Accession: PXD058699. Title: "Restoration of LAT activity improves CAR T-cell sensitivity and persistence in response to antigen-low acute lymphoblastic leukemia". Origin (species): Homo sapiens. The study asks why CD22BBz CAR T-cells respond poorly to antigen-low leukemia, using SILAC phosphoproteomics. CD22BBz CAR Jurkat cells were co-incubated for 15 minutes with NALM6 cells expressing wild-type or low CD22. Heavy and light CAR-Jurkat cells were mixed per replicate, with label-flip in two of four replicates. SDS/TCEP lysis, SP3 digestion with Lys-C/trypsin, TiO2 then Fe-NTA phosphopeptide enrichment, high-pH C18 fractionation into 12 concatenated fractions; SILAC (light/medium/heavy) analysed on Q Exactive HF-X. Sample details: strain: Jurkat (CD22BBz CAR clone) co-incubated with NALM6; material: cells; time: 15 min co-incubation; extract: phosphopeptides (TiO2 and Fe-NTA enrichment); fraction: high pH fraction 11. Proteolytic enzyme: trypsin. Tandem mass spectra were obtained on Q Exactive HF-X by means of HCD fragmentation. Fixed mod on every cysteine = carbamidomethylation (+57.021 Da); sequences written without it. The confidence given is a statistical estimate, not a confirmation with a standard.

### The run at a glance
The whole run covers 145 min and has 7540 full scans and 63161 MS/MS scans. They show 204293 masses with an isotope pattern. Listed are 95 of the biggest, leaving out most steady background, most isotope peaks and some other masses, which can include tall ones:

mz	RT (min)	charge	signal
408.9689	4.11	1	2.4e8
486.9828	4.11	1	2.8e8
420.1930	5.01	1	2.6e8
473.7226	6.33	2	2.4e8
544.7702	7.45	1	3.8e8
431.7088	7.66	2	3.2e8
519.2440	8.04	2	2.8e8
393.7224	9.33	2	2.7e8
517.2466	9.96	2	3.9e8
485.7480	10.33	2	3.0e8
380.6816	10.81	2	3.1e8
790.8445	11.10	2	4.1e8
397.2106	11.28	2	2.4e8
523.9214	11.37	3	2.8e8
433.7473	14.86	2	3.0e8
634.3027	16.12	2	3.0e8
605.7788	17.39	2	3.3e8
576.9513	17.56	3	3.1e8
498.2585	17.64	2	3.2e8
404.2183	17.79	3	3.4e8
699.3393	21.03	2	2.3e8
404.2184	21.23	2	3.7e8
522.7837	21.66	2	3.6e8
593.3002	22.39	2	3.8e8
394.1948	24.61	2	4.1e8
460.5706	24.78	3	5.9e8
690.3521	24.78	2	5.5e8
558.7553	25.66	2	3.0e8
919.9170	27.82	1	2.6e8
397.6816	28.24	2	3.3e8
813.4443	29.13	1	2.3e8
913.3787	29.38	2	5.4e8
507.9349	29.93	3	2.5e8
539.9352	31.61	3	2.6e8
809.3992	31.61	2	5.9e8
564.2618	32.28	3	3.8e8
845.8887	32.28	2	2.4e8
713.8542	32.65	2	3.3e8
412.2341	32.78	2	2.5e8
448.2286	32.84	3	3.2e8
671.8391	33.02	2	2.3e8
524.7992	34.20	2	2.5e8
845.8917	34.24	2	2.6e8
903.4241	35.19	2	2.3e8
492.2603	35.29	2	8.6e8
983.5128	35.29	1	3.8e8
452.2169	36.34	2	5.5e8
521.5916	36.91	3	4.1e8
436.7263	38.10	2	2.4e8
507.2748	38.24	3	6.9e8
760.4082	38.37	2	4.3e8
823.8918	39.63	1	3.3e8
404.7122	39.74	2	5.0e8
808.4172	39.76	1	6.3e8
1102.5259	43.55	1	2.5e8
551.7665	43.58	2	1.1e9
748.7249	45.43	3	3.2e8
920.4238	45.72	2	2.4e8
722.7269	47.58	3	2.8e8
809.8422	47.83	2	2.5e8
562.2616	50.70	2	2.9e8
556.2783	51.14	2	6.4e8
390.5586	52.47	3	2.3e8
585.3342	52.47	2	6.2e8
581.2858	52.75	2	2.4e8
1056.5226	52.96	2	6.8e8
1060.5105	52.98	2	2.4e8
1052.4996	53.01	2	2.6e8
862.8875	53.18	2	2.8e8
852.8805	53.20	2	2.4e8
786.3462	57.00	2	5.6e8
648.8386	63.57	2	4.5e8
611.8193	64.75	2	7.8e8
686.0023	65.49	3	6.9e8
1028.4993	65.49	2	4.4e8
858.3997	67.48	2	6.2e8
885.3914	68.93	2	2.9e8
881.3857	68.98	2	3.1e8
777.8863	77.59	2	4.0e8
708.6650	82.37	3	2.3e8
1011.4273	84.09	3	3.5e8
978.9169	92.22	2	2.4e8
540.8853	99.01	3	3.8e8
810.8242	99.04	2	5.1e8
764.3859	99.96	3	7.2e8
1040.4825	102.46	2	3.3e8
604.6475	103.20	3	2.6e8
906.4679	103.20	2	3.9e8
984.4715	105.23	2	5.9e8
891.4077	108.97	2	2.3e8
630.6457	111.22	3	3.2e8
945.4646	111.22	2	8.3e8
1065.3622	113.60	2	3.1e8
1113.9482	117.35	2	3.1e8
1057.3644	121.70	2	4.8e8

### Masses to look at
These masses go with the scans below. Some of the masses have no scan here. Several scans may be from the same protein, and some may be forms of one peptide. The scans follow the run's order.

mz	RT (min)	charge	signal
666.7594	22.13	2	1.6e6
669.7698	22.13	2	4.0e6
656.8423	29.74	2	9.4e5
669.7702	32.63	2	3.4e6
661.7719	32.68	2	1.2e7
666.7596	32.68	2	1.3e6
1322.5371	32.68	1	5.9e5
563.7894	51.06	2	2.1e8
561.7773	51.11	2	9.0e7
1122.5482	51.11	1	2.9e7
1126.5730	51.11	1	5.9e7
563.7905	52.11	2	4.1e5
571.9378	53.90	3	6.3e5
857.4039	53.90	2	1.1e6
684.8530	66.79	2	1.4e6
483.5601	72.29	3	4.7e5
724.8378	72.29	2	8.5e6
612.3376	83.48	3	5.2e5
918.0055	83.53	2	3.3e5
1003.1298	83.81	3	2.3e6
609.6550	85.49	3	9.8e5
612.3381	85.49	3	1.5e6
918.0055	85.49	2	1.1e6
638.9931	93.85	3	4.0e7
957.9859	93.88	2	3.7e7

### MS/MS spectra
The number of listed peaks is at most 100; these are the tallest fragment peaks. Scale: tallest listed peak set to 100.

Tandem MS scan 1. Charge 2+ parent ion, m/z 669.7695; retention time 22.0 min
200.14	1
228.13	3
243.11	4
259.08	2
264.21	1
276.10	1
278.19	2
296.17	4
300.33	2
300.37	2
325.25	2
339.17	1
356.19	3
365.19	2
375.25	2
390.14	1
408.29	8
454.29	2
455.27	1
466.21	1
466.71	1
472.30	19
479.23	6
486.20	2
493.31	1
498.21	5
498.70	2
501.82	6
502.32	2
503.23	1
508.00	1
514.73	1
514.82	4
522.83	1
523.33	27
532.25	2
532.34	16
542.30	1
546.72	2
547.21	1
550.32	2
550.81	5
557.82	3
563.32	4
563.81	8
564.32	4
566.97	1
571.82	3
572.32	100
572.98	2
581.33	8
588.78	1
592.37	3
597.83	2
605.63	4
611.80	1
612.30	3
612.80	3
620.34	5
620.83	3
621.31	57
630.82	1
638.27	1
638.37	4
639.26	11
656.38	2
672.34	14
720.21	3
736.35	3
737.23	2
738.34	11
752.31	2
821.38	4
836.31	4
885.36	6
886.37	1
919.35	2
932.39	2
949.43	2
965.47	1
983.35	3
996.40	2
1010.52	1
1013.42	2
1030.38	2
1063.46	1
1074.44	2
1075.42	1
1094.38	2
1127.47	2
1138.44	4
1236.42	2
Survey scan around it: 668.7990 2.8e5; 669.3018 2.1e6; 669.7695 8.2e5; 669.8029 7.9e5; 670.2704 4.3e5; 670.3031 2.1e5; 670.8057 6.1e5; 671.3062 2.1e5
Top hit: INQM(ox)VCNS(ph)DR(+6), very high
From: Retinoblastoma-associated protein (RB1, P06400)
Fragment annotation: y2 296.17 | y6 836.31 | y7 983.35 | b2 228.13 | b3 356.19 | b4 503.23 | y3-98 365.19 | y4-98 479.23 | y5-98 639.26 | y5-17 720.21 | y6-98 738.34 | y8-98 1013.42 | y8-17 1094.38 | y9-98 1127.47 | b3-17 339.17 | b4-17 486.20 | a2 200.14

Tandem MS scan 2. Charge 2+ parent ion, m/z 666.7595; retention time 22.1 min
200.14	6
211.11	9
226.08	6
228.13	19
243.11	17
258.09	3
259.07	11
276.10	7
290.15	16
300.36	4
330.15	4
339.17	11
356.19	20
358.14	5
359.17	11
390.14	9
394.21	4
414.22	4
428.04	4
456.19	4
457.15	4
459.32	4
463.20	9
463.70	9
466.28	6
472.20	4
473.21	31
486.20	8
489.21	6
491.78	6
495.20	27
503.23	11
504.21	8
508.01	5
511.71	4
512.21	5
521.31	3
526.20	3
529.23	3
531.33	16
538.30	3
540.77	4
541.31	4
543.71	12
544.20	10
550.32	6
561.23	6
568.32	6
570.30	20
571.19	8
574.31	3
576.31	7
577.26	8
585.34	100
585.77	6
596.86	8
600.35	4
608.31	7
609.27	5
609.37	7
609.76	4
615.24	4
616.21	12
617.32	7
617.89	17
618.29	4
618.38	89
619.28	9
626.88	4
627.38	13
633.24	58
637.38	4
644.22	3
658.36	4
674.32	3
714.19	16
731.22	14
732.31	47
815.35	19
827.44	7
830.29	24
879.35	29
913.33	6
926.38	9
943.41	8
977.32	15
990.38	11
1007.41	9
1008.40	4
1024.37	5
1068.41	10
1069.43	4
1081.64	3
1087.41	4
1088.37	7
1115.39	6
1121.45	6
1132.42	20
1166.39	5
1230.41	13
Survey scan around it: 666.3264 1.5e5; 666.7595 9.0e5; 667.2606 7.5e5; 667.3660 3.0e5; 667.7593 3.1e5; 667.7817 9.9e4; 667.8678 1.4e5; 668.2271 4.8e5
Against scan 1, the neutral mass is about 6.02 Da lighter. Recurring here: scan 1's b2, b3 and b4. Moved by the same mass: scan 1's y2 to 290.15, y6 to 830.29, y7 to 977.32.
Top hit: INQM(ox)VCNS(ph)DR, very high
From: Retinoblastoma-associated protein (RB1, P06400)
Fragment annotation: y2 290.15 | y3 457.15 | y4 571.19 | y5 731.22 | y6 830.29 | y7 977.32 | b2 228.13 | b3 356.19 | b4 503.23 | y3-98 359.17 | y4-98 473.21 | y5-98 633.24 | y5-17 714.19 | y6-98 732.31 | y7-98 879.35 | y7-64 913.33 | y8-98 1007.41 | y8-17 1088.37 | y8-98^2+ 504.21 | y9-98 1121.45 | y9-98^2+ 561.23 | b2-17 211.11 | b3-17 339.17 | b4-17 486.20 | b5-64 538.30 | a2 200.14 | NQM(ox) internal 390.14 | NQM(ox)V internal 489.21

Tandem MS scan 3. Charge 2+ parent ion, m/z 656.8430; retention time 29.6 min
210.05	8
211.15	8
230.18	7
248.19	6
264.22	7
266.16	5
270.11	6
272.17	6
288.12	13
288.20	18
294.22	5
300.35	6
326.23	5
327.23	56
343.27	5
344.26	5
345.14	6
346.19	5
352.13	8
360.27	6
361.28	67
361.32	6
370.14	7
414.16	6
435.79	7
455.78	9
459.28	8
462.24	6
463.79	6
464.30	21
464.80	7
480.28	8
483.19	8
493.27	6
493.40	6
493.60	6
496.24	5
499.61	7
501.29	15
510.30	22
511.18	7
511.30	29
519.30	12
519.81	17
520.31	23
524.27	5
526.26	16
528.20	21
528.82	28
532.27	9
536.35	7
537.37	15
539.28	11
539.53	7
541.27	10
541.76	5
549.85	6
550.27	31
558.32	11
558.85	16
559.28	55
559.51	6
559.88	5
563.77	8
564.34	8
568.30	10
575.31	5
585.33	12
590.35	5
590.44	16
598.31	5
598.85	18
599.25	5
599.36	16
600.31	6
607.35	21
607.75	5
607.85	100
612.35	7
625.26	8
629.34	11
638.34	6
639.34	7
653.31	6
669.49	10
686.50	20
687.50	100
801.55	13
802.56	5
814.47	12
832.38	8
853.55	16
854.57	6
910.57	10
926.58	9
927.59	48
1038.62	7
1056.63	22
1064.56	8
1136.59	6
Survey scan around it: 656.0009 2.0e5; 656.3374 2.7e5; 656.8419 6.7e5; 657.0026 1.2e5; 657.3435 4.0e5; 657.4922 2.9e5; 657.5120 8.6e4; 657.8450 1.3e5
Top hit: SAEGS(ph)NPPK(+4)PLK(+4), very high
From: Retinoblastoma-associated protein (RB1, P06400)
Fragment annotation: y2 264.22 | y3 361.28 | y4 493.40 | y5 590.44 | y6 687.50 | y6^2+ 344.26 | y7 801.55 | b3 288.12 | b4 345.14 | y3-18 343.27 | y8-98^2+ 435.79 | y9-98 927.59 | y9-98^2+ 464.30 | y10-98 1056.63 | y10-18 1136.59 | y10-98^2+ 528.82 | y11-98^2+ 564.34 | b3-18 270.11 | b5-98 414.16 | b6-98 528.20 | b7-98 625.26 | b11-98 1064.56 | prec-98^2+ 607.85 | PPK(+4) internal 327.23 | PPK(+4)PL internal 537.37

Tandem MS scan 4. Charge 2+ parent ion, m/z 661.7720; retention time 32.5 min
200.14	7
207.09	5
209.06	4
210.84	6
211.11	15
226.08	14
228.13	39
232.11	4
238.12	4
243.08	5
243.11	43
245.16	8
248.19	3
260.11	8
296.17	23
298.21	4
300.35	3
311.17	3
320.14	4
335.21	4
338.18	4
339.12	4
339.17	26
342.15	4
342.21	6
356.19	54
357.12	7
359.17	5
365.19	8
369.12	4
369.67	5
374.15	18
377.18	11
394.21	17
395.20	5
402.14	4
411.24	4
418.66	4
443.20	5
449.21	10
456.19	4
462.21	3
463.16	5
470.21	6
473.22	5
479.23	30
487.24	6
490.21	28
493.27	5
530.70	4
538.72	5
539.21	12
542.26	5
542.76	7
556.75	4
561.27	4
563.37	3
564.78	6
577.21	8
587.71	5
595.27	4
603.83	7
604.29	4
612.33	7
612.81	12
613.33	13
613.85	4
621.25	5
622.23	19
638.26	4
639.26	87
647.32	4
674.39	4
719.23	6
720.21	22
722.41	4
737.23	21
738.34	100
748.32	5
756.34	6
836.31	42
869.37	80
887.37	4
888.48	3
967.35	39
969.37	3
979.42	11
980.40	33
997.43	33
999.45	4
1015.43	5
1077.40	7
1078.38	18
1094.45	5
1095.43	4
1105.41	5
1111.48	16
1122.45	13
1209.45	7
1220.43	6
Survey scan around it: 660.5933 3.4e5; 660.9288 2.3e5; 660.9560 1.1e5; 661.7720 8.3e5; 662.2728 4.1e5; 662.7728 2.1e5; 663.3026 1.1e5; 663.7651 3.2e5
Compared with scan 1, this peptide measures about 15.99 Da lighter. Shared peaks include scan 1's b2, b3, y2 and y6. Shifted by that mass: scan 1's b4 to 487.24, y7 to 967.35.
Top hit: INQMVCNS(ph)DR(+6), very high
From: Retinoblastoma-associated protein (RB1, P06400)
Fragment annotation: y2 296.17 | y3 463.16 | y4 577.21 | y5^2+ 369.12 | y6 836.31 | y6^2+ 418.66 | y7 967.35 | y9 1209.45 | b2 228.13 | b3 356.19 | b4 487.24 | y3-98 365.19 | y4-98 479.23 | y5-98 639.26 | y5-18 719.23 | y5-17 720.21 | y5-98^2+ 320.14 | y6-98 738.34 | y6-98^2+ 369.67 | y7-98 869.37 | y8-98 997.43 | y8-18 1077.40 | y8-17 1078.38 | y9-98 1111.48 | b2-17 211.11 | b3-18 338.18 | b3-17 339.17 | b4-17 470.21 | a2 200.14 | NQ internal 243.11 | QMV internal 359.17 | NQM internal 374.15 | NQMV internal 473.22

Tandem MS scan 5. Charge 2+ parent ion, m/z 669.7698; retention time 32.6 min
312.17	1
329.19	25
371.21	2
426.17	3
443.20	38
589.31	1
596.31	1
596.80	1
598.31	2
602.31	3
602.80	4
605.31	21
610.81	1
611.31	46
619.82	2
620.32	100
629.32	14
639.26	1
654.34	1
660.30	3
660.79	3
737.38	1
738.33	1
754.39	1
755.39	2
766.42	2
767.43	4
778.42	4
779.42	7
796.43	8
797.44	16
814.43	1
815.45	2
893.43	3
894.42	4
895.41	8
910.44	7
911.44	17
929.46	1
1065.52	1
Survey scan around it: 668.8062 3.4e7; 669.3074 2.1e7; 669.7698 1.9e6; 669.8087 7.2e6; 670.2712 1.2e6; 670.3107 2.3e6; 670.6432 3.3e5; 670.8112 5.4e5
Top hit: INQM(ox)VCNS(ph)DR(+6), low
From: Retinoblastoma-associated protein (RB1, P06400), if the peptide is right
Fragment annotation: b5 602.31 | y5-98 639.26 | y6-98 738.33

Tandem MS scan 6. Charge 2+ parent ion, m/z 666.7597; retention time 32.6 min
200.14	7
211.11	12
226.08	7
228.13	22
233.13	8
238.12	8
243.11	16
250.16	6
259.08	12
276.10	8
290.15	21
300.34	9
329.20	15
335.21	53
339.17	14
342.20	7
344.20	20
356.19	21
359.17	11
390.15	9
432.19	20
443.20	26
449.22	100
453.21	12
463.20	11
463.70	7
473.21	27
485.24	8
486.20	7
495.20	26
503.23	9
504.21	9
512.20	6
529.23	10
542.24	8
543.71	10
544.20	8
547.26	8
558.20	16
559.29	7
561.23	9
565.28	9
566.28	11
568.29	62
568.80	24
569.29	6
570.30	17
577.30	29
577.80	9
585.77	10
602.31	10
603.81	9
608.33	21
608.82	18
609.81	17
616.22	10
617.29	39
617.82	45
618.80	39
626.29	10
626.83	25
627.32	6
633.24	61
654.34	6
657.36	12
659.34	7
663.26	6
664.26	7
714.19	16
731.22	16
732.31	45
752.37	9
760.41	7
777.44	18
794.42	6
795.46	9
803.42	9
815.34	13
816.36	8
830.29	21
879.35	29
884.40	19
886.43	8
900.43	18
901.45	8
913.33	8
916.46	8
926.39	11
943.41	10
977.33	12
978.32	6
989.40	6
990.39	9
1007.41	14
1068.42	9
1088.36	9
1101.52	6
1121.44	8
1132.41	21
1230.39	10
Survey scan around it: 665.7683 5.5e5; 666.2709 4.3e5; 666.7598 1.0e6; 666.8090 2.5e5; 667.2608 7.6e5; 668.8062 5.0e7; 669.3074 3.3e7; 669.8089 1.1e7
Same precursor as scan 2, but 11 min later. Shared peaks include scan 2's b2, b3, b4, y2, y5, y6 and y7.
Top hit: INQM(ox)VCNS(ph)DR, very high
From: Retinoblastoma-associated protein (RB1, P06400)
Fragment annotation: y2 290.15 | y5 731.22 | y6 830.29 | y7 977.33 | b2 228.13 | b3 356.19 | b4 503.23 | y3-98 359.17 | y4-98 473.21 | y5-98 633.24 | y5-17 714.19 | y6-98 732.31 | y7-98 879.35 | y8-98 1007.41 | y8-17 1088.36 | y8-98^2+ 504.21 | y9-98 1121.44 | y9-98^2+ 561.23 | b2-17 211.11 | b3-17 339.17 | b4-17 486.20 | a2 200.14 | NQM(ox) internal 390.15

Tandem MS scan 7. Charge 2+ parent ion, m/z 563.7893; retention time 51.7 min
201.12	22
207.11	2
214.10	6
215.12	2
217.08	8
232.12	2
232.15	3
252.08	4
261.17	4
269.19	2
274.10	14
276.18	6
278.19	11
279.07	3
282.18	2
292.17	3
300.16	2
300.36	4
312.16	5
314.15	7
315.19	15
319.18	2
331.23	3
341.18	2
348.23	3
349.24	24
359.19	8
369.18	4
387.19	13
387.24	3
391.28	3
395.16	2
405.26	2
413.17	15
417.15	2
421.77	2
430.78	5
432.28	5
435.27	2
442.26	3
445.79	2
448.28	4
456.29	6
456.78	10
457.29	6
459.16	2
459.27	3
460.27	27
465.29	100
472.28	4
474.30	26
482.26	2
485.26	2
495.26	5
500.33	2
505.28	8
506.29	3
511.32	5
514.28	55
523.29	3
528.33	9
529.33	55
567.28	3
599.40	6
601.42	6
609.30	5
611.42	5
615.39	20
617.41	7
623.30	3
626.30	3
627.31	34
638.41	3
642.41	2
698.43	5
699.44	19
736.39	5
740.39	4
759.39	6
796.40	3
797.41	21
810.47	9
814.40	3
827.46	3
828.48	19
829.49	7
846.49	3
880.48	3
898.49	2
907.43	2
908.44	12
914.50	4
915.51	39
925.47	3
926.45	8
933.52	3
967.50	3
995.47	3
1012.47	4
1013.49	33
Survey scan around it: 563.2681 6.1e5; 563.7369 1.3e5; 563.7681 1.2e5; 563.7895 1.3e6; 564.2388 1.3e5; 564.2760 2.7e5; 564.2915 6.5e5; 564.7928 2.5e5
Top hit: ISEGLPT(ph)PTK(+4), very high
From: Retinoblastoma-associated protein (RB1, P06400)
Fragment annotation: y3 349.24 | y5 627.31 | y5^2+ 314.15 | y6 740.39 | y7 797.41 | y8 926.45 | y9 1013.49 | b2 201.12 | b4 387.19 | y3-18 331.23 | y4-98 432.28 | y5-98 529.33 | y5-18 609.30 | y6-98 642.41 | y7-98 699.44 | y8-98 828.48 | y8-18 908.44 | y9-98 915.51 | y9-18 995.47 | b3-18 312.16 | b4-18 369.18 | b5-18 482.26 | a4 359.19 | SEG internal 274.10 | EGL internal 300.16

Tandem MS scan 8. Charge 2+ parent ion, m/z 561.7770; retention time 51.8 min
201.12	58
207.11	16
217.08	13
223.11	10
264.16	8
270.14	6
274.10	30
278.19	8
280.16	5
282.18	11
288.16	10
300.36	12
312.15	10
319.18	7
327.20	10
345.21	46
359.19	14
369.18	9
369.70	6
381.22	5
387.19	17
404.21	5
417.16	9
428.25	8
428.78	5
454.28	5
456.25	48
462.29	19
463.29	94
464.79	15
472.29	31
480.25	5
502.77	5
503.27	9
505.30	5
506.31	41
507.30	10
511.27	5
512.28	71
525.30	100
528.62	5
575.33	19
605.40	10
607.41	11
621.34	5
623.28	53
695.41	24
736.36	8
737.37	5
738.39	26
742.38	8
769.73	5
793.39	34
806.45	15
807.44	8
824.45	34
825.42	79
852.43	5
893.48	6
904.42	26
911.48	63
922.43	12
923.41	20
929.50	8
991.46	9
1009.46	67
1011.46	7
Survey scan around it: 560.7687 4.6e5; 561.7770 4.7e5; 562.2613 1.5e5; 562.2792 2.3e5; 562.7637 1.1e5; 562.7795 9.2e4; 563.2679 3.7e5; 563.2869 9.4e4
Against scan 7, the neutral mass is about 4.02 Da lighter. Recurring here: scan 7's b2 and b4. Shifted by that mass: that scan's y3 to 345.21, y5 to 623.28, y6 to 736.36, y7 to 793.39, y8 to 922.43.
Top hit: ISEGLPT(ph)PTK, very high
From: Retinoblastoma-associated protein (RB1, P06400)
Fragment annotation: y3 345.21 | y5 623.28 | y6 736.36 | y7 793.39 | y8 922.43 | y9 1009.46 | b2 201.12 | b4 387.19 | y3-18 327.20 | y4-98 428.25 | y5-98 525.30 | y7-98 695.41 | y8-98 824.45 | y8-18 904.42 | y9-98 911.48 | y9-18 991.46 | y9-98^2+ 456.25 | b4-18 369.18 | a4 359.19 | SE internal 217.08 | SEG internal 274.10

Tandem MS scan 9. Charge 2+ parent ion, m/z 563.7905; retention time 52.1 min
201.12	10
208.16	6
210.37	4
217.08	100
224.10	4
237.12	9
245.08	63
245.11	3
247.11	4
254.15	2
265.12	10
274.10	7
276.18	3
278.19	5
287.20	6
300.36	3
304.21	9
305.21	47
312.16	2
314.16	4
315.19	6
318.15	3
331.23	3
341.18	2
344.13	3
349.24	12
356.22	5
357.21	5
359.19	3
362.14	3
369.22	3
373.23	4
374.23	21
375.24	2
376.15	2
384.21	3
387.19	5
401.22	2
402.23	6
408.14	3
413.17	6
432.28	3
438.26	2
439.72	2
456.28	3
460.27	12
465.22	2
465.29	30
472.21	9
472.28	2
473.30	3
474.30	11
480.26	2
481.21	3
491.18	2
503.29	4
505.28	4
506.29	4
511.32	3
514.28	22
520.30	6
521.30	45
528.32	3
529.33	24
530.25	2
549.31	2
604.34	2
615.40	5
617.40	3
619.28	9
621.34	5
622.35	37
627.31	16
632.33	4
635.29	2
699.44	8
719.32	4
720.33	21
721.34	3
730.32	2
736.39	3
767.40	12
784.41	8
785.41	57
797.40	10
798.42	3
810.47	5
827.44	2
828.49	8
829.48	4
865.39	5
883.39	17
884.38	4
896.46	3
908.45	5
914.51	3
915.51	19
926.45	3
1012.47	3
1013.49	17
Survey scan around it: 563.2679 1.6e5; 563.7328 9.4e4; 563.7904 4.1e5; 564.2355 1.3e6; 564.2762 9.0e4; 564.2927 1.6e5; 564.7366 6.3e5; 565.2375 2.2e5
Same precursor as scan 7 and at about the same time. Shared peaks include scan 7's b2, b4, y3, y5, y5^2+, y7, y8 and y9.
Top hit: ISEGLPT(ph)PTK(+4), very high
From: Retinoblastoma-associated protein (RB1, P06400)
Fragment annotation: y3 349.24 | y4 530.25 | y5 627.31 | y5^2+ 314.16 | y7 797.40 | y8 926.45 | y9 1013.49 | b2 201.12 | b4 387.19 | y3-18 331.23 | y4-98 432.28 | y5-98 529.33 | y7-98 699.44 | y8-98 828.49 | y8-18 908.45 | y9-98 915.51 | b3-18 312.16 | a4 359.19

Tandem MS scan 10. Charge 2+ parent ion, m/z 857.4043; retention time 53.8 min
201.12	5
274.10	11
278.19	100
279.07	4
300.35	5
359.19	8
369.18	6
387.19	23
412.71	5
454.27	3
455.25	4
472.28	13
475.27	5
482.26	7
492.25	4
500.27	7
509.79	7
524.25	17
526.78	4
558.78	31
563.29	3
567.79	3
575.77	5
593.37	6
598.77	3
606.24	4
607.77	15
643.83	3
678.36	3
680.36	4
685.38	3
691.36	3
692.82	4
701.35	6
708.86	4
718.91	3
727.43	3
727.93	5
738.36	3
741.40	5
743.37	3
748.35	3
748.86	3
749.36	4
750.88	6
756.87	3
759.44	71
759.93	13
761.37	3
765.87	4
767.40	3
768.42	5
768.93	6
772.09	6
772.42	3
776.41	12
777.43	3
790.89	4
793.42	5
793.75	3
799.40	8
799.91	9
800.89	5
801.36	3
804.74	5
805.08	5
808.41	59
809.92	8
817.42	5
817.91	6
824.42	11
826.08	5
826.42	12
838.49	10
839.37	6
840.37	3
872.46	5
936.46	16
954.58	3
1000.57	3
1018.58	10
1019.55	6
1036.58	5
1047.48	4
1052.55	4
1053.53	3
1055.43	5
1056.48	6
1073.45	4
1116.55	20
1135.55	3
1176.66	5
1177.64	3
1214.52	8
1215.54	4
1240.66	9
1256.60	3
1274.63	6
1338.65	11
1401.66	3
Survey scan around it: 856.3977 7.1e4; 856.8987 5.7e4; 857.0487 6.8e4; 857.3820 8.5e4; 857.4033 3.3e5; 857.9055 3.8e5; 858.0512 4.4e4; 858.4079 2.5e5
Compared with scan 9, this peptide measures about 587.23 Da heavier. Shared peaks include scan 9's b2 and b4. Shifted by that mass, divided by the ion's charge: that scan's y3 to 936.46 (y7 here), y5 to 1214.52 (y9 here), y5^2+ to 607.77 (y9^2+ here).
Top hit: ISEGLPT(ph)PTK(+4)M(ox)T(ph)PR(+6), very high
From: Retinoblastoma-associated protein (RB1, P06400)
Fragment annotation: y2 278.19 | y4 606.24 | y5 738.36 | y7 936.46 | y9 1214.52 | y9^2+ 607.77 | y11^2+ 692.82 | b2 201.12 | b4 387.19 | b5 500.27 | y7-98 838.49 | y7-64 872.46 | y9-98 1116.55 | y9-98^2+ 558.78 | y9-64^2+ 575.77 | y9-18^2+ 598.77 | y11-98^2+ 643.83 | b4-18 369.18 | b5-18 482.26 | b7-98 680.36 | a4 359.19 | a5 472.28 | prec-98^2+ 808.41 | SEG internal 274.10 | PT(ph) internal 279.07

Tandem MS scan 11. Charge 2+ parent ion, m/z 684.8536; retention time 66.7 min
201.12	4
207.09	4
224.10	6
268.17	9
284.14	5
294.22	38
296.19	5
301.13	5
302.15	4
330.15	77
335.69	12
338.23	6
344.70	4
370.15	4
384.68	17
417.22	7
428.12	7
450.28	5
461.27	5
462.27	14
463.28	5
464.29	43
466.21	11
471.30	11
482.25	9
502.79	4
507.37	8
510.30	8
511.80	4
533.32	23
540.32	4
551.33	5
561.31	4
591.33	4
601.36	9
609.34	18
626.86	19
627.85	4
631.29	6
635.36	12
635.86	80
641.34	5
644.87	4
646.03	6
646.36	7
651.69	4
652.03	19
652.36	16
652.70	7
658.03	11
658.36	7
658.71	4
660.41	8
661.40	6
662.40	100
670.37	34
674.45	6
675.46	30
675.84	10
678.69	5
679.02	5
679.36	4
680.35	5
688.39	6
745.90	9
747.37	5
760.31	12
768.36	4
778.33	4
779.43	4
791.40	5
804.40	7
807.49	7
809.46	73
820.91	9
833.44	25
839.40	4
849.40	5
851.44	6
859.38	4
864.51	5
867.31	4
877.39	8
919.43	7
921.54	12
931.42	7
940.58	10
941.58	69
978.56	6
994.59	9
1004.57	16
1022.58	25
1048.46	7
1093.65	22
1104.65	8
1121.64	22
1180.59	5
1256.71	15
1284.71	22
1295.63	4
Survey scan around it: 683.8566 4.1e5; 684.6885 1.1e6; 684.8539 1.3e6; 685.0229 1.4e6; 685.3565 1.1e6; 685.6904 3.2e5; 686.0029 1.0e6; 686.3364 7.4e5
Top hit: S(ph)PYK(+4)FPSSPLR(+6), very high
From: Retinoblastoma-associated protein (RB1, P06400)
Fragment annotation: y2 294.22 | y6 662.40 | y7 809.46 | y8 941.58 | y8^2+ 471.30 | y9 1104.65 | y10^2+ 601.36 | b3 428.12 | b3-98 330.15 | b4-98 462.27 | b5-98 609.34 | prec-98^2+ 635.86 | prec-18^2+ 675.84

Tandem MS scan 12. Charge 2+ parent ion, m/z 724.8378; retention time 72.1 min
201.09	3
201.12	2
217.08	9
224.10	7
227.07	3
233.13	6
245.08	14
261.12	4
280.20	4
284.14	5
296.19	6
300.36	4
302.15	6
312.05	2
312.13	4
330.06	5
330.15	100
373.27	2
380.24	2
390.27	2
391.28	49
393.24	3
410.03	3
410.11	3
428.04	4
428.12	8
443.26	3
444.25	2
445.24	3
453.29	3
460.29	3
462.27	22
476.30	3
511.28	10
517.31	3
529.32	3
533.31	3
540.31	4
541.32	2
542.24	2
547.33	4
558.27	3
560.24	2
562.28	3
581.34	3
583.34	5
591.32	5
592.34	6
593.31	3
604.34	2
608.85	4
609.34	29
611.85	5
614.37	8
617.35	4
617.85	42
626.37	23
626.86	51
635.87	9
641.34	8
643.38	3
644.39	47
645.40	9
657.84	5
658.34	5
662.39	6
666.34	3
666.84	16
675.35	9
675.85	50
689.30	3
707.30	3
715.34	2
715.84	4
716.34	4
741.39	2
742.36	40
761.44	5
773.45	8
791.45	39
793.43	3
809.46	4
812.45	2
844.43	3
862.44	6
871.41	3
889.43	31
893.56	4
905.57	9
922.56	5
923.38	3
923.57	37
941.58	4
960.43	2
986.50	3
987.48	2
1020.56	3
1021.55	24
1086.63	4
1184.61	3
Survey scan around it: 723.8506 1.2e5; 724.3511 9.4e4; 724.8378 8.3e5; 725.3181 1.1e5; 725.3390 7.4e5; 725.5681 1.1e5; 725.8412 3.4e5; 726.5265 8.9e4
Compared with scan 11, the neutral mass is about 79.97 Da heavier. The peaks in common include that scan's b3. Shifted by that mass, divided by the ion's charge: that scan's y6 to 742.36, y7 to 889.43, y8 to 1021.55, y8^2+ to 511.28, y9 to 1184.61.
Top hit: S(ph)PYK(+4)FPSS(ph)PLR(+6), very high
From: Retinoblastoma-associated protein (RB1, P06400)
Fragment annotation: y3 391.28 | y4 558.27 | y6 742.36 | y7 889.43 | y8 1021.55 | y8^2+ 511.28 | y9 1184.61 | y10^2+ 641.34 | b3 428.12 | b4 560.24 | y3-18 373.27 | y5-98 547.33 | y6-98 644.39 | y7-98 791.45 | y8-98 923.57 | y9-98 1086.63 | b3-98 330.15 | b3-18 410.11 | b4-98 462.27 | b4-18 542.24 | b5-98 609.34 | b5-18 689.30 | prec-98^2+ 675.85 | PY-28 internal 233.13 | PY internal 261.12 | K(+4)F internal 280.20 | YK(+4) internal 296.19 | PYK(+4) internal 393.24 | YK(+4)F internal 443.26

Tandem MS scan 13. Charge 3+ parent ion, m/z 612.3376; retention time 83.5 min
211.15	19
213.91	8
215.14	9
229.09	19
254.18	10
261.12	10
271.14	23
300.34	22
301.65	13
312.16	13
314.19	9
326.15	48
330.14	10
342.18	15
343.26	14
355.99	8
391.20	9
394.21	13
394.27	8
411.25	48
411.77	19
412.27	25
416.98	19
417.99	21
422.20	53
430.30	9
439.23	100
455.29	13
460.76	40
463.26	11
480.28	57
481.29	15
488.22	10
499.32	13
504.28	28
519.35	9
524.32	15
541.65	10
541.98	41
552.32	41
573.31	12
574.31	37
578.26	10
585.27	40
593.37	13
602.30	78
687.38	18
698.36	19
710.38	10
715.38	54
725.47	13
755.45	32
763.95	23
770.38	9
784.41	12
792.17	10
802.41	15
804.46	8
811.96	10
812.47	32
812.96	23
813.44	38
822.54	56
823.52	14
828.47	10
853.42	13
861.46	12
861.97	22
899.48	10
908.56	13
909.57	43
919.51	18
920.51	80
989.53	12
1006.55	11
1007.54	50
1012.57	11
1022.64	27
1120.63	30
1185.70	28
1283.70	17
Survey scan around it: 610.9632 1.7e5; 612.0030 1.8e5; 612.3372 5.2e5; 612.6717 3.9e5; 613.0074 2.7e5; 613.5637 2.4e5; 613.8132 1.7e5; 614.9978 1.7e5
Top hit: IPGGNIYISPLK(+4)S(ph)PYK(+4), very high
From: Retinoblastoma-associated protein (RB1, P06400)
Fragment annotation: y4 578.26 | y5 710.38 | y7 920.51 | y7^2+ 460.76 | y8 1007.54 | y8^2+ 504.28 | y9 1120.63 | y10 1283.70 | y15^2+ 861.46 | b2 211.15 | b5 439.23 | b6 552.32 | b7 715.38 | b8 828.47 | y4-98 480.28 | y7-98 822.54 | y7-98^2+ 411.77 | y8-98 909.57 | y8-18 989.53 | y8-98^2+ 455.29 | y10-98^2+ 593.37 | y14-98^2+ 763.95 | y15-98^2+ 812.47 | b5-17 422.20 | b7-17 698.36 | a6 524.32 | GGN internal 229.09 | PY internal 261.12 | PGGN internal 326.15 | GGNI internal 342.18 | SPLK(+4) internal 430.30 | PGGNIY internal 602.30 | PLK(+4)S(ph)PY internal 770.38 | y15^2+ iso1 861.97

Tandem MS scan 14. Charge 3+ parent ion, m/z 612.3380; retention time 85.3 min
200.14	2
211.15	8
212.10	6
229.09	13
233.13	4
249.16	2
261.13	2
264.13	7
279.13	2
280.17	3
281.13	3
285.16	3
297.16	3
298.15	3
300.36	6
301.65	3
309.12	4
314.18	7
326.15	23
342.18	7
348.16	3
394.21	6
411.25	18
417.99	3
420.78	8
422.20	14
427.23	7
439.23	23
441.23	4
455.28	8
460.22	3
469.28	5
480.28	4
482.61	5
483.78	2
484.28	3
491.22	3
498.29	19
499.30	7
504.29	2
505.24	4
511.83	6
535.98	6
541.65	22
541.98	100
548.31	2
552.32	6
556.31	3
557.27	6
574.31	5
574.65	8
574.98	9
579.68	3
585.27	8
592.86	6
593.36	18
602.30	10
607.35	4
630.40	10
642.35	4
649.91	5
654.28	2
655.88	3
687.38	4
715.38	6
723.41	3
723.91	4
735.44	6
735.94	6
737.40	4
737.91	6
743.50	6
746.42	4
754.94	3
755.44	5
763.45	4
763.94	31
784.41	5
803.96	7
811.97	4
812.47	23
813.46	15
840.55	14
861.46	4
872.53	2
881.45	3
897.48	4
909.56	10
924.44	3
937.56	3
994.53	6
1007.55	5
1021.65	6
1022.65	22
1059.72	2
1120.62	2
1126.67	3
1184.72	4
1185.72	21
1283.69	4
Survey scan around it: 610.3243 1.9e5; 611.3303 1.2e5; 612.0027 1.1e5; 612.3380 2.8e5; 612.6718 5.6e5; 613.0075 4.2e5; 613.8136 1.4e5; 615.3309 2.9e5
The same precursor as scan 13, but 2 min later. A modification may sit on another residue here, which would move the fragments between the two sites. Shared peaks include that scan's b2, b5, b6, b7, y8, y9, y10 and y15^2+.
Top hit: IPGGNIYIS(ph)PLK(+4)SPYK(+4), very high
From: Retinoblastoma-associated protein (RB1, P06400)
Fragment annotation: y3 411.25 | y4 498.29 | y5 630.40 | y6 743.50 | y7 840.55 | y7^2+ 420.78 | y8 1007.55 | y9 1120.62 | y10 1283.69 | y10^2+ 642.35 | y13^2+ 784.41 | y15^2+ 861.46 | y15^3+ 574.65 | b2 211.15 | b5 439.23 | b6 552.32 | b7 715.38 | y4-18 480.28 | y8-98 909.56 | y8-98^2+ 455.28 | y9-98 1022.65 | y9-98^2+ 511.83 | y10-98 1185.72 | y10-98^2+ 593.36 | y11-98^2+ 649.91 | y13-98^2+ 735.44 | y14-98^2+ 763.94 | y15-98^2+ 812.47 | b5-17 422.20 | b9-98 897.48 | b10-98 994.53 | a7 687.38 | prec-98^3+ 579.68 | PGG internal 212.10 | GGN internal 229.09 | PY-28 internal 233.13 | PY internal 261.13 | GNI internal 285.16 | PGGN internal 326.15 | GGNI internal 342.18 | SPY internal 348.16 | IS(ph)PL internal 491.22 | PGGNIY internal 602.30 | y15^3+ iso1 574.98

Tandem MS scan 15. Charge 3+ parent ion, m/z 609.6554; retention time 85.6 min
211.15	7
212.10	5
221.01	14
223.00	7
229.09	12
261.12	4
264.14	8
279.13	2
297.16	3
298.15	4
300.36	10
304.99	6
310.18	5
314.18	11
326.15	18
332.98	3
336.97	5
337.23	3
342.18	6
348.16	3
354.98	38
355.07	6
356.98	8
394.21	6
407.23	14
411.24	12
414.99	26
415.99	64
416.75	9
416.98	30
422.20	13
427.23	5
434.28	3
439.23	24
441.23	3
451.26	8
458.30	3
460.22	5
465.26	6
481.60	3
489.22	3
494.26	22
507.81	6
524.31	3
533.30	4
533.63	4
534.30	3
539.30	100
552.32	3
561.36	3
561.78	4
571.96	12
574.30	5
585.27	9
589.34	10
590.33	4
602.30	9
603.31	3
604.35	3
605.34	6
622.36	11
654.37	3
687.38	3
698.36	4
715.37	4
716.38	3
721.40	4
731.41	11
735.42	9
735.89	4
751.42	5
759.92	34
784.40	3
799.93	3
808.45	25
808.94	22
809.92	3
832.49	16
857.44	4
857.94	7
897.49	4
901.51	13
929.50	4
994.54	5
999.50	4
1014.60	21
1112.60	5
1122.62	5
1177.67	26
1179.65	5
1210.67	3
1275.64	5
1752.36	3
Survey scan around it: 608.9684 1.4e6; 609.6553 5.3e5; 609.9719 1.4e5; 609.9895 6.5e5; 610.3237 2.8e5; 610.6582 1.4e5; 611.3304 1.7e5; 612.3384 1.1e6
Against scan 13, this peptide measures about 8.05 Da lighter. Recurring here: scan 13's b2, b5, b6 and b7. Shifted by that mass, divided by the ion's charge: scan 13's y8 to 999.50, y10 to 1275.64, y15^2+ to 857.44.
Top hit: IPGGNIYIS(ph)PLKSPYK, very high
From: Retinoblastoma-associated protein (RB1, P06400)
Fragment annotation: y2 310.18 | y3 407.23 | y4 494.26 | y5 622.36 | y7 832.49 | y7^2+ 416.75 | y8 999.50 | y10 1275.64 | y15^2+ 857.44 | y15^3+ 571.96 | b2 211.15 | b5 439.23 | b6 552.32 | b7 715.37 | y5-18 604.35 | y5-17 605.34 | y8-98 901.51 | y8-98^2+ 451.26 | y9-98 1014.60 | y9-98^2+ 507.81 | y10-98 1177.67 | y10-98^2+ 589.34 | y13-98^2+ 731.41 | y14-98^2+ 759.92 | y15-98^2+ 808.45 | b5-17 422.20 | b6-18 534.30 | b7-17 698.36 | b9-98 897.49 | b10-98 994.54 | a5 411.24 | a7 687.38 | PGG internal 212.10 | GGN internal 229.09 | PGGN internal 326.15 | GGNI internal 342.18 | SPY internal 348.16 | PGGNIY internal 602.30 | y15^2+ iso1 857.94

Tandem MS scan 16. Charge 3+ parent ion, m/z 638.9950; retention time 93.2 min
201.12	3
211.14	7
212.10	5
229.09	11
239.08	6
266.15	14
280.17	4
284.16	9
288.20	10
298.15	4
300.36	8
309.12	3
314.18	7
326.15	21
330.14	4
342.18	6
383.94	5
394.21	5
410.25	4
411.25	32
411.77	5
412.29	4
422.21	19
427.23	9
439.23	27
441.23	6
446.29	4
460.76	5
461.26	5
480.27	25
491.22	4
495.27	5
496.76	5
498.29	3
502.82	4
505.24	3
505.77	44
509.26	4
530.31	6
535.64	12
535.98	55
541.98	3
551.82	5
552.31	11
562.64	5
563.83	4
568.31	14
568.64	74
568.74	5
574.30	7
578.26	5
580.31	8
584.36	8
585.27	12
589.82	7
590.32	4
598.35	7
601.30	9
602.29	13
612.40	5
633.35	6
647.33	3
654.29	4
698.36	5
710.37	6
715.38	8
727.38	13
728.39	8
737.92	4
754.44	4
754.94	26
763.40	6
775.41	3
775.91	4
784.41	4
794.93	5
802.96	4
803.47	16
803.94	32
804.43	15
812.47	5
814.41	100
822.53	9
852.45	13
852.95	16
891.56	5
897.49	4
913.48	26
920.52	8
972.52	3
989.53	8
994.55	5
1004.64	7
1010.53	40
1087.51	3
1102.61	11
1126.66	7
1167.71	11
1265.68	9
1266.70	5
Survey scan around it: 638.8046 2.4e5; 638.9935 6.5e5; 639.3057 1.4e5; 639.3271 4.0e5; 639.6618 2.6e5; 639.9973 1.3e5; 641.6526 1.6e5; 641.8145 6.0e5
Compared with scan 14, the neutral mass is about 79.97 Da heavier. The peaks in common include that scan's b2, b5, b6, b7 and y3. Moved by the same mass, divided by the ion's charge: that scan's y4 to 578.26, y5 to 710.37, y7 to 920.52, y7^2+ to 460.76, y8 to 1087.51.
Top hit: IPGGNIYIS(ph)PLK(+4)S(ph)PYK(+4), very high
From: Retinoblastoma-associated protein (RB1, P06400)
Fragment annotation: y3 411.25 | y4 578.26 | y5 710.37 | y7 920.52 | y7^2+ 460.76 | y8 1087.51 | b2 211.14 | b5 439.23 | b6 552.31 | b7 715.38 | y4-98 480.27 | y5-98 612.40 | y7-98 822.53 | y7-98^2+ 411.77 | y8-98 989.53 | y8-98^2+ 495.27 | y9-98 1102.61 | y9-98^2+ 551.82 | y10-98 1265.68 | y10-98^2+ 633.35 | y13-98^2+ 775.41 | y14-98^2+ 803.94 | y15-98^2+ 852.45 | b5-17 422.21 | b7-17 698.36 | b9-98 897.49 | b10-98 994.55 | PGG internal 212.10 | GGN internal 229.09 | PGGN internal 326.15 | GGNI internal 342.18 | PGGNIY internal 602.29 | y7^2+ iso1 461.26 | y13-98^2+ iso1 775.91 | y15-98^2+ iso1 852.95

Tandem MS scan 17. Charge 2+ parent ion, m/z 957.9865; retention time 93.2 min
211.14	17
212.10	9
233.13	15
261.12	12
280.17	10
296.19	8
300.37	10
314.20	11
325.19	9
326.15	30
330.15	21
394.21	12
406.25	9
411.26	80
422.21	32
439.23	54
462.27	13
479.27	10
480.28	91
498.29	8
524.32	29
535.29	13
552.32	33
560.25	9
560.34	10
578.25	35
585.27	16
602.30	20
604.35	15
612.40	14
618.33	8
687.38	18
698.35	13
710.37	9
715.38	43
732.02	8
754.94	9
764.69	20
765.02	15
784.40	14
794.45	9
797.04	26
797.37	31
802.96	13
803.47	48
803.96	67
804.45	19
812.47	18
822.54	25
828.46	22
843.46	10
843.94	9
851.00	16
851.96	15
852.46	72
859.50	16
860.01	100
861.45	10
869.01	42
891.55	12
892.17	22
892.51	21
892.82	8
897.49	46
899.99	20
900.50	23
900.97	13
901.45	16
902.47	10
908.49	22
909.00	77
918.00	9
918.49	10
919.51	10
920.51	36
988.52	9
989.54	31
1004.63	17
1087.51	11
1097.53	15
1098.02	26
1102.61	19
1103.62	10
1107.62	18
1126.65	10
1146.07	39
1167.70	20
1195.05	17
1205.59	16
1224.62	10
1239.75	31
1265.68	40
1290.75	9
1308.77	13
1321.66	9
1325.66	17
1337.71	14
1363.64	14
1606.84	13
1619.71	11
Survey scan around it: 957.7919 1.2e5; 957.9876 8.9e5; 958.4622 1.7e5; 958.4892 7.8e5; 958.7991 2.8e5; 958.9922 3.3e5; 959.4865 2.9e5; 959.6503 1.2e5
The same neutral mass as scan 16, at another charge and at about the same time. The peaks in common include that scan's b5, b6, b7, y3, y4, y5, y7 and y8.
Top hit: IPGGNIYIS(ph)PLK(+4)S(ph)PYK(+4), very high
From: Retinoblastoma-associated protein (RB1, P06400)
Fragment annotation: y2 314.20 | y3 411.26 | y4 578.25 | y5 710.37 | y7 920.51 | y8 1087.51 | y10 1363.64 | y15^2+ 901.45 | b2 211.14 | b4 325.19 | b5 439.23 | b6 552.32 | b7 715.38 | b8 828.46 | b11 1205.59 | b12 1337.71 | y4-98 480.28 | y4-18 560.25 | y5-98 612.40 | y7-98 822.54 | y8-98 989.54 | y9-98 1102.61 | y10-98 1265.68 | y14-98 1606.84 | y15-98^2+ 852.46 | b5-17 422.21 | b6-17 535.29 | b7-17 698.35 | b9-98 897.49 | b11-98 1107.62 | b12-98 1239.75 | a6 524.32 | a7 687.38 | prec-98^2+ 909.00 | PGG internal 212.10 | PY-28 internal 233.13 | PY internal 261.12 | PGGN internal 326.15 | PGGNIY internal 602.30

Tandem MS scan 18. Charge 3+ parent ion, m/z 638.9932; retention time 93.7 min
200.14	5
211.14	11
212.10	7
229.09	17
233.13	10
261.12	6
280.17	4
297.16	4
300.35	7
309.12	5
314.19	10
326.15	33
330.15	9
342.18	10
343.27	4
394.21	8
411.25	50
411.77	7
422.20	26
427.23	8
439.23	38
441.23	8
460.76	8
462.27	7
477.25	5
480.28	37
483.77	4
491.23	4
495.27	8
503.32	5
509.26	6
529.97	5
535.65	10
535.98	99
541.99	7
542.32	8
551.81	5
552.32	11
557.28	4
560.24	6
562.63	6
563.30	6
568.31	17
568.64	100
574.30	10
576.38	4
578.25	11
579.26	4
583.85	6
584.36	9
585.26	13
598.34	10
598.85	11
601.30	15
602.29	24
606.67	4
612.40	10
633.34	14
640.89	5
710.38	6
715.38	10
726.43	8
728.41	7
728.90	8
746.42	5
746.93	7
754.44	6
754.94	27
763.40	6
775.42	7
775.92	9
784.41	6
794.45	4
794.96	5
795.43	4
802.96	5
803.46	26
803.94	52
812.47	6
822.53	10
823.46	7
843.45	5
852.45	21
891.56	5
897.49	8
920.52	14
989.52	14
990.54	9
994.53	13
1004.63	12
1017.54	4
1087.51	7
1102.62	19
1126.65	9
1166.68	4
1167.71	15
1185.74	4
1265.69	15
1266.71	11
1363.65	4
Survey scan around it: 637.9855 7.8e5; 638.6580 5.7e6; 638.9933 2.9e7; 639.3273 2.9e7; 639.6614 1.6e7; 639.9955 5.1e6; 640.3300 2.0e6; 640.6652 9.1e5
The same neutral mass as scan 17, at another charge and at about the same time. Recurring here: scan 17's b6, b7, y3, y4, y5, y7, y8 and y10.
Top hit: IPGGNIYIS(ph)PLK(+4)S(ph)PYK(+4), very high
From: Retinoblastoma-associated protein (RB1, P06400)
Fragment annotation: y3 411.25 | y4 578.25 | y5 710.38 | y6 823.46 | y7 920.52 | y7^2+ 460.76 | y8 1087.51 | y10 1363.65 | y15^3+ 601.30 | b2 211.14 | b5 439.23 | b6 552.32 | b7 715.38 | y4-98 480.28 | y4-18 560.24 | y5-98 612.40 | y7-98 822.53 | y7-98^2+ 411.77 | y8-98 989.52 | y8-98^2+ 495.27 | y9-98 1102.62 | y9-98^2+ 551.81 | y10-98 1265.69 | y10-98^2+ 633.34 | y13-98^2+ 775.42 | y14-98^2+ 803.94 | y15-98^2+ 852.45 | b5-17 422.20 | b9-98 897.49 | b10-98 994.53 | PGG internal 212.10 | GGN internal 229.09 | PGGN internal 326.15 | GGNI internal 342.18 | PLK(+4) internal 343.27 | IS(ph)PL internal 491.23 | PGGNIY internal 602.29 | y13-98^2+ iso1 775.92

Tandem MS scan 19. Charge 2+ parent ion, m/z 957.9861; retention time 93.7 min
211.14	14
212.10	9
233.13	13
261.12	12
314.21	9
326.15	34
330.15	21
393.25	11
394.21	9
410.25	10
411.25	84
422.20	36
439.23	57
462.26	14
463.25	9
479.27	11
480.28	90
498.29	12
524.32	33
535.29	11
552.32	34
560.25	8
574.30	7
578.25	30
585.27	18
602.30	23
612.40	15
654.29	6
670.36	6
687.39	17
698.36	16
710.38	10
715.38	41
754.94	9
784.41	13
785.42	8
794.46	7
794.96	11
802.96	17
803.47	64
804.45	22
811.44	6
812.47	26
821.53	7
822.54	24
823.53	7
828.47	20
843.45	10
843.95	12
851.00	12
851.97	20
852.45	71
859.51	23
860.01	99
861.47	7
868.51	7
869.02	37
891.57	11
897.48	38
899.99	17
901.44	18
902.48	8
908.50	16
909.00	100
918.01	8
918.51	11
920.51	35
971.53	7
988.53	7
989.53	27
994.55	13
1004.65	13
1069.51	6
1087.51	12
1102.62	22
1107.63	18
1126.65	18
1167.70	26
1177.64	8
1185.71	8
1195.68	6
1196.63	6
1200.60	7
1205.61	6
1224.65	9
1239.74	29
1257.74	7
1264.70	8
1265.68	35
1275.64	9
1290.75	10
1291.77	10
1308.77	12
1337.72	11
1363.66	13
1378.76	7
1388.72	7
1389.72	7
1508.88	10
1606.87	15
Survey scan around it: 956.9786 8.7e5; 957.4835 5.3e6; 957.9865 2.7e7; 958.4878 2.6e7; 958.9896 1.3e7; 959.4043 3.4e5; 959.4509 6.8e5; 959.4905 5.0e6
Same neutral mass as scan 18, in a different charge state and at about the same time. Shared peaks include scan 18's b6, b7, y3, y4, y5, y7, y8 and y10.
Top hit: IPGGNIYIS(ph)PLK(+4)S(ph)PYK(+4), very high
From: Retinoblastoma-associated protein (RB1, P06400)
Fragment annotation: y2 314.21 | y3 411.25 | y4 578.25 | y5 710.38 | y7 920.51 | y8 1087.51 | y9 1200.60 | y10 1363.66 | y15^2+ 901.44 | b2 211.14 | b5 439.23 | b6 552.32 | b7 715.38 | b8 828.47 | b11 1205.61 | b12 1337.72 | y3-18 393.25 | y4-98 480.28 | y4-18 560.25 | y5-98 612.40 | y7-98 822.54 | y8-98 989.53 | y8-18 1069.51 | y9-98 1102.62 | y10-98 1265.68 | y11-98 1378.76 | y14-98 1606.87 | y15-98^2+ 852.45 | b5-17 422.20 | b6-17 535.29 | b7-17 698.36 | b8-17 811.44 | b9-98 897.48 | b11-98 1107.63 | b12-98 1239.74 | a6 524.32 | a7 687.39 | prec-98^2+ 909.00 | PGG internal 212.10 | PY-28 internal 233.13 | PY internal 261.12 | PGGN internal 326.15 | PGGNIY internal 602.30

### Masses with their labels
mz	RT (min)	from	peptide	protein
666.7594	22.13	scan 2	INQM(ox)VCNS(ph)DR	RB1
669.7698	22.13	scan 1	INQM(ox)VCNS(ph)DR(+6)	RB1
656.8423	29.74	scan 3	SAEGS(ph)NPPK(+4)PLK(+4)	RB1
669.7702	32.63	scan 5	INQM(ox)VCNS(ph)DR(+6) (uncertain)	RB1, if the peptide is right
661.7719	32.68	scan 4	INQMVCNS(ph)DR(+6)	RB1
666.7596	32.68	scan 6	INQM(ox)VCNS(ph)DR	RB1
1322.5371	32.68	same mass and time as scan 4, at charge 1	INQMVCNS(ph)DR(+6)	RB1
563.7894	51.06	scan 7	ISEGLPT(ph)PTK(+4)	RB1
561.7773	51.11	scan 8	ISEGLPT(ph)PTK	RB1
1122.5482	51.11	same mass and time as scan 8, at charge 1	ISEGLPT(ph)PTK	RB1
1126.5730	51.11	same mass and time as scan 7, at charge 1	ISEGLPT(ph)PTK(+4)	RB1
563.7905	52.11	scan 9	ISEGLPT(ph)PTK(+4)	RB1
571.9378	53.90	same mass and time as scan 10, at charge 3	ISEGLPT(ph)PTK(+4)M(ox)T(ph)PR(+6)	RB1
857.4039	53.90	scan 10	ISEGLPT(ph)PTK(+4)M(ox)T(ph)PR(+6)	RB1
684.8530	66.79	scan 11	S(ph)PYK(+4)FPSSPLR(+6)	RB1
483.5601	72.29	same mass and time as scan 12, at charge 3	S(ph)PYK(+4)FPSS(ph)PLR(+6)	RB1
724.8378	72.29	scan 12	S(ph)PYK(+4)FPSS(ph)PLR(+6)	RB1
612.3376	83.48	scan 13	IPGGNIYISPLK(+4)S(ph)PYK(+4)	RB1
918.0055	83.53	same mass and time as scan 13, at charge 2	IPGGNIYISPLK(+4)S(ph)PYK(+4)	RB1
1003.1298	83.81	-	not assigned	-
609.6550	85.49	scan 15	IPGGNIYIS(ph)PLKSPYK	RB1
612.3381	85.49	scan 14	IPGGNIYIS(ph)PLK(+4)SPYK(+4)	RB1
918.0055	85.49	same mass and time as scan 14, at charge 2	IPGGNIYIS(ph)PLK(+4)SPYK(+4)	RB1
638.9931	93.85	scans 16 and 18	IPGGNIYIS(ph)PLK(+4)S(ph)PYK(+4)	RB1
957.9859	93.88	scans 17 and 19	IPGGNIYIS(ph)PLK(+4)S(ph)PYK(+4)	RB1

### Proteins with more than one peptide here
- Scans 1, 2, 3, 4, 6, 7, 8, 9, 10, 11, 12, 13, 14, 15, 16, 17, 18 and 19: 6 peptides of Retinoblastoma-associated protein (RB1, P06400). These scans cover residues 788-828, 848-857 and 862-873 of its 928 residues. Scan 5 may belong here too.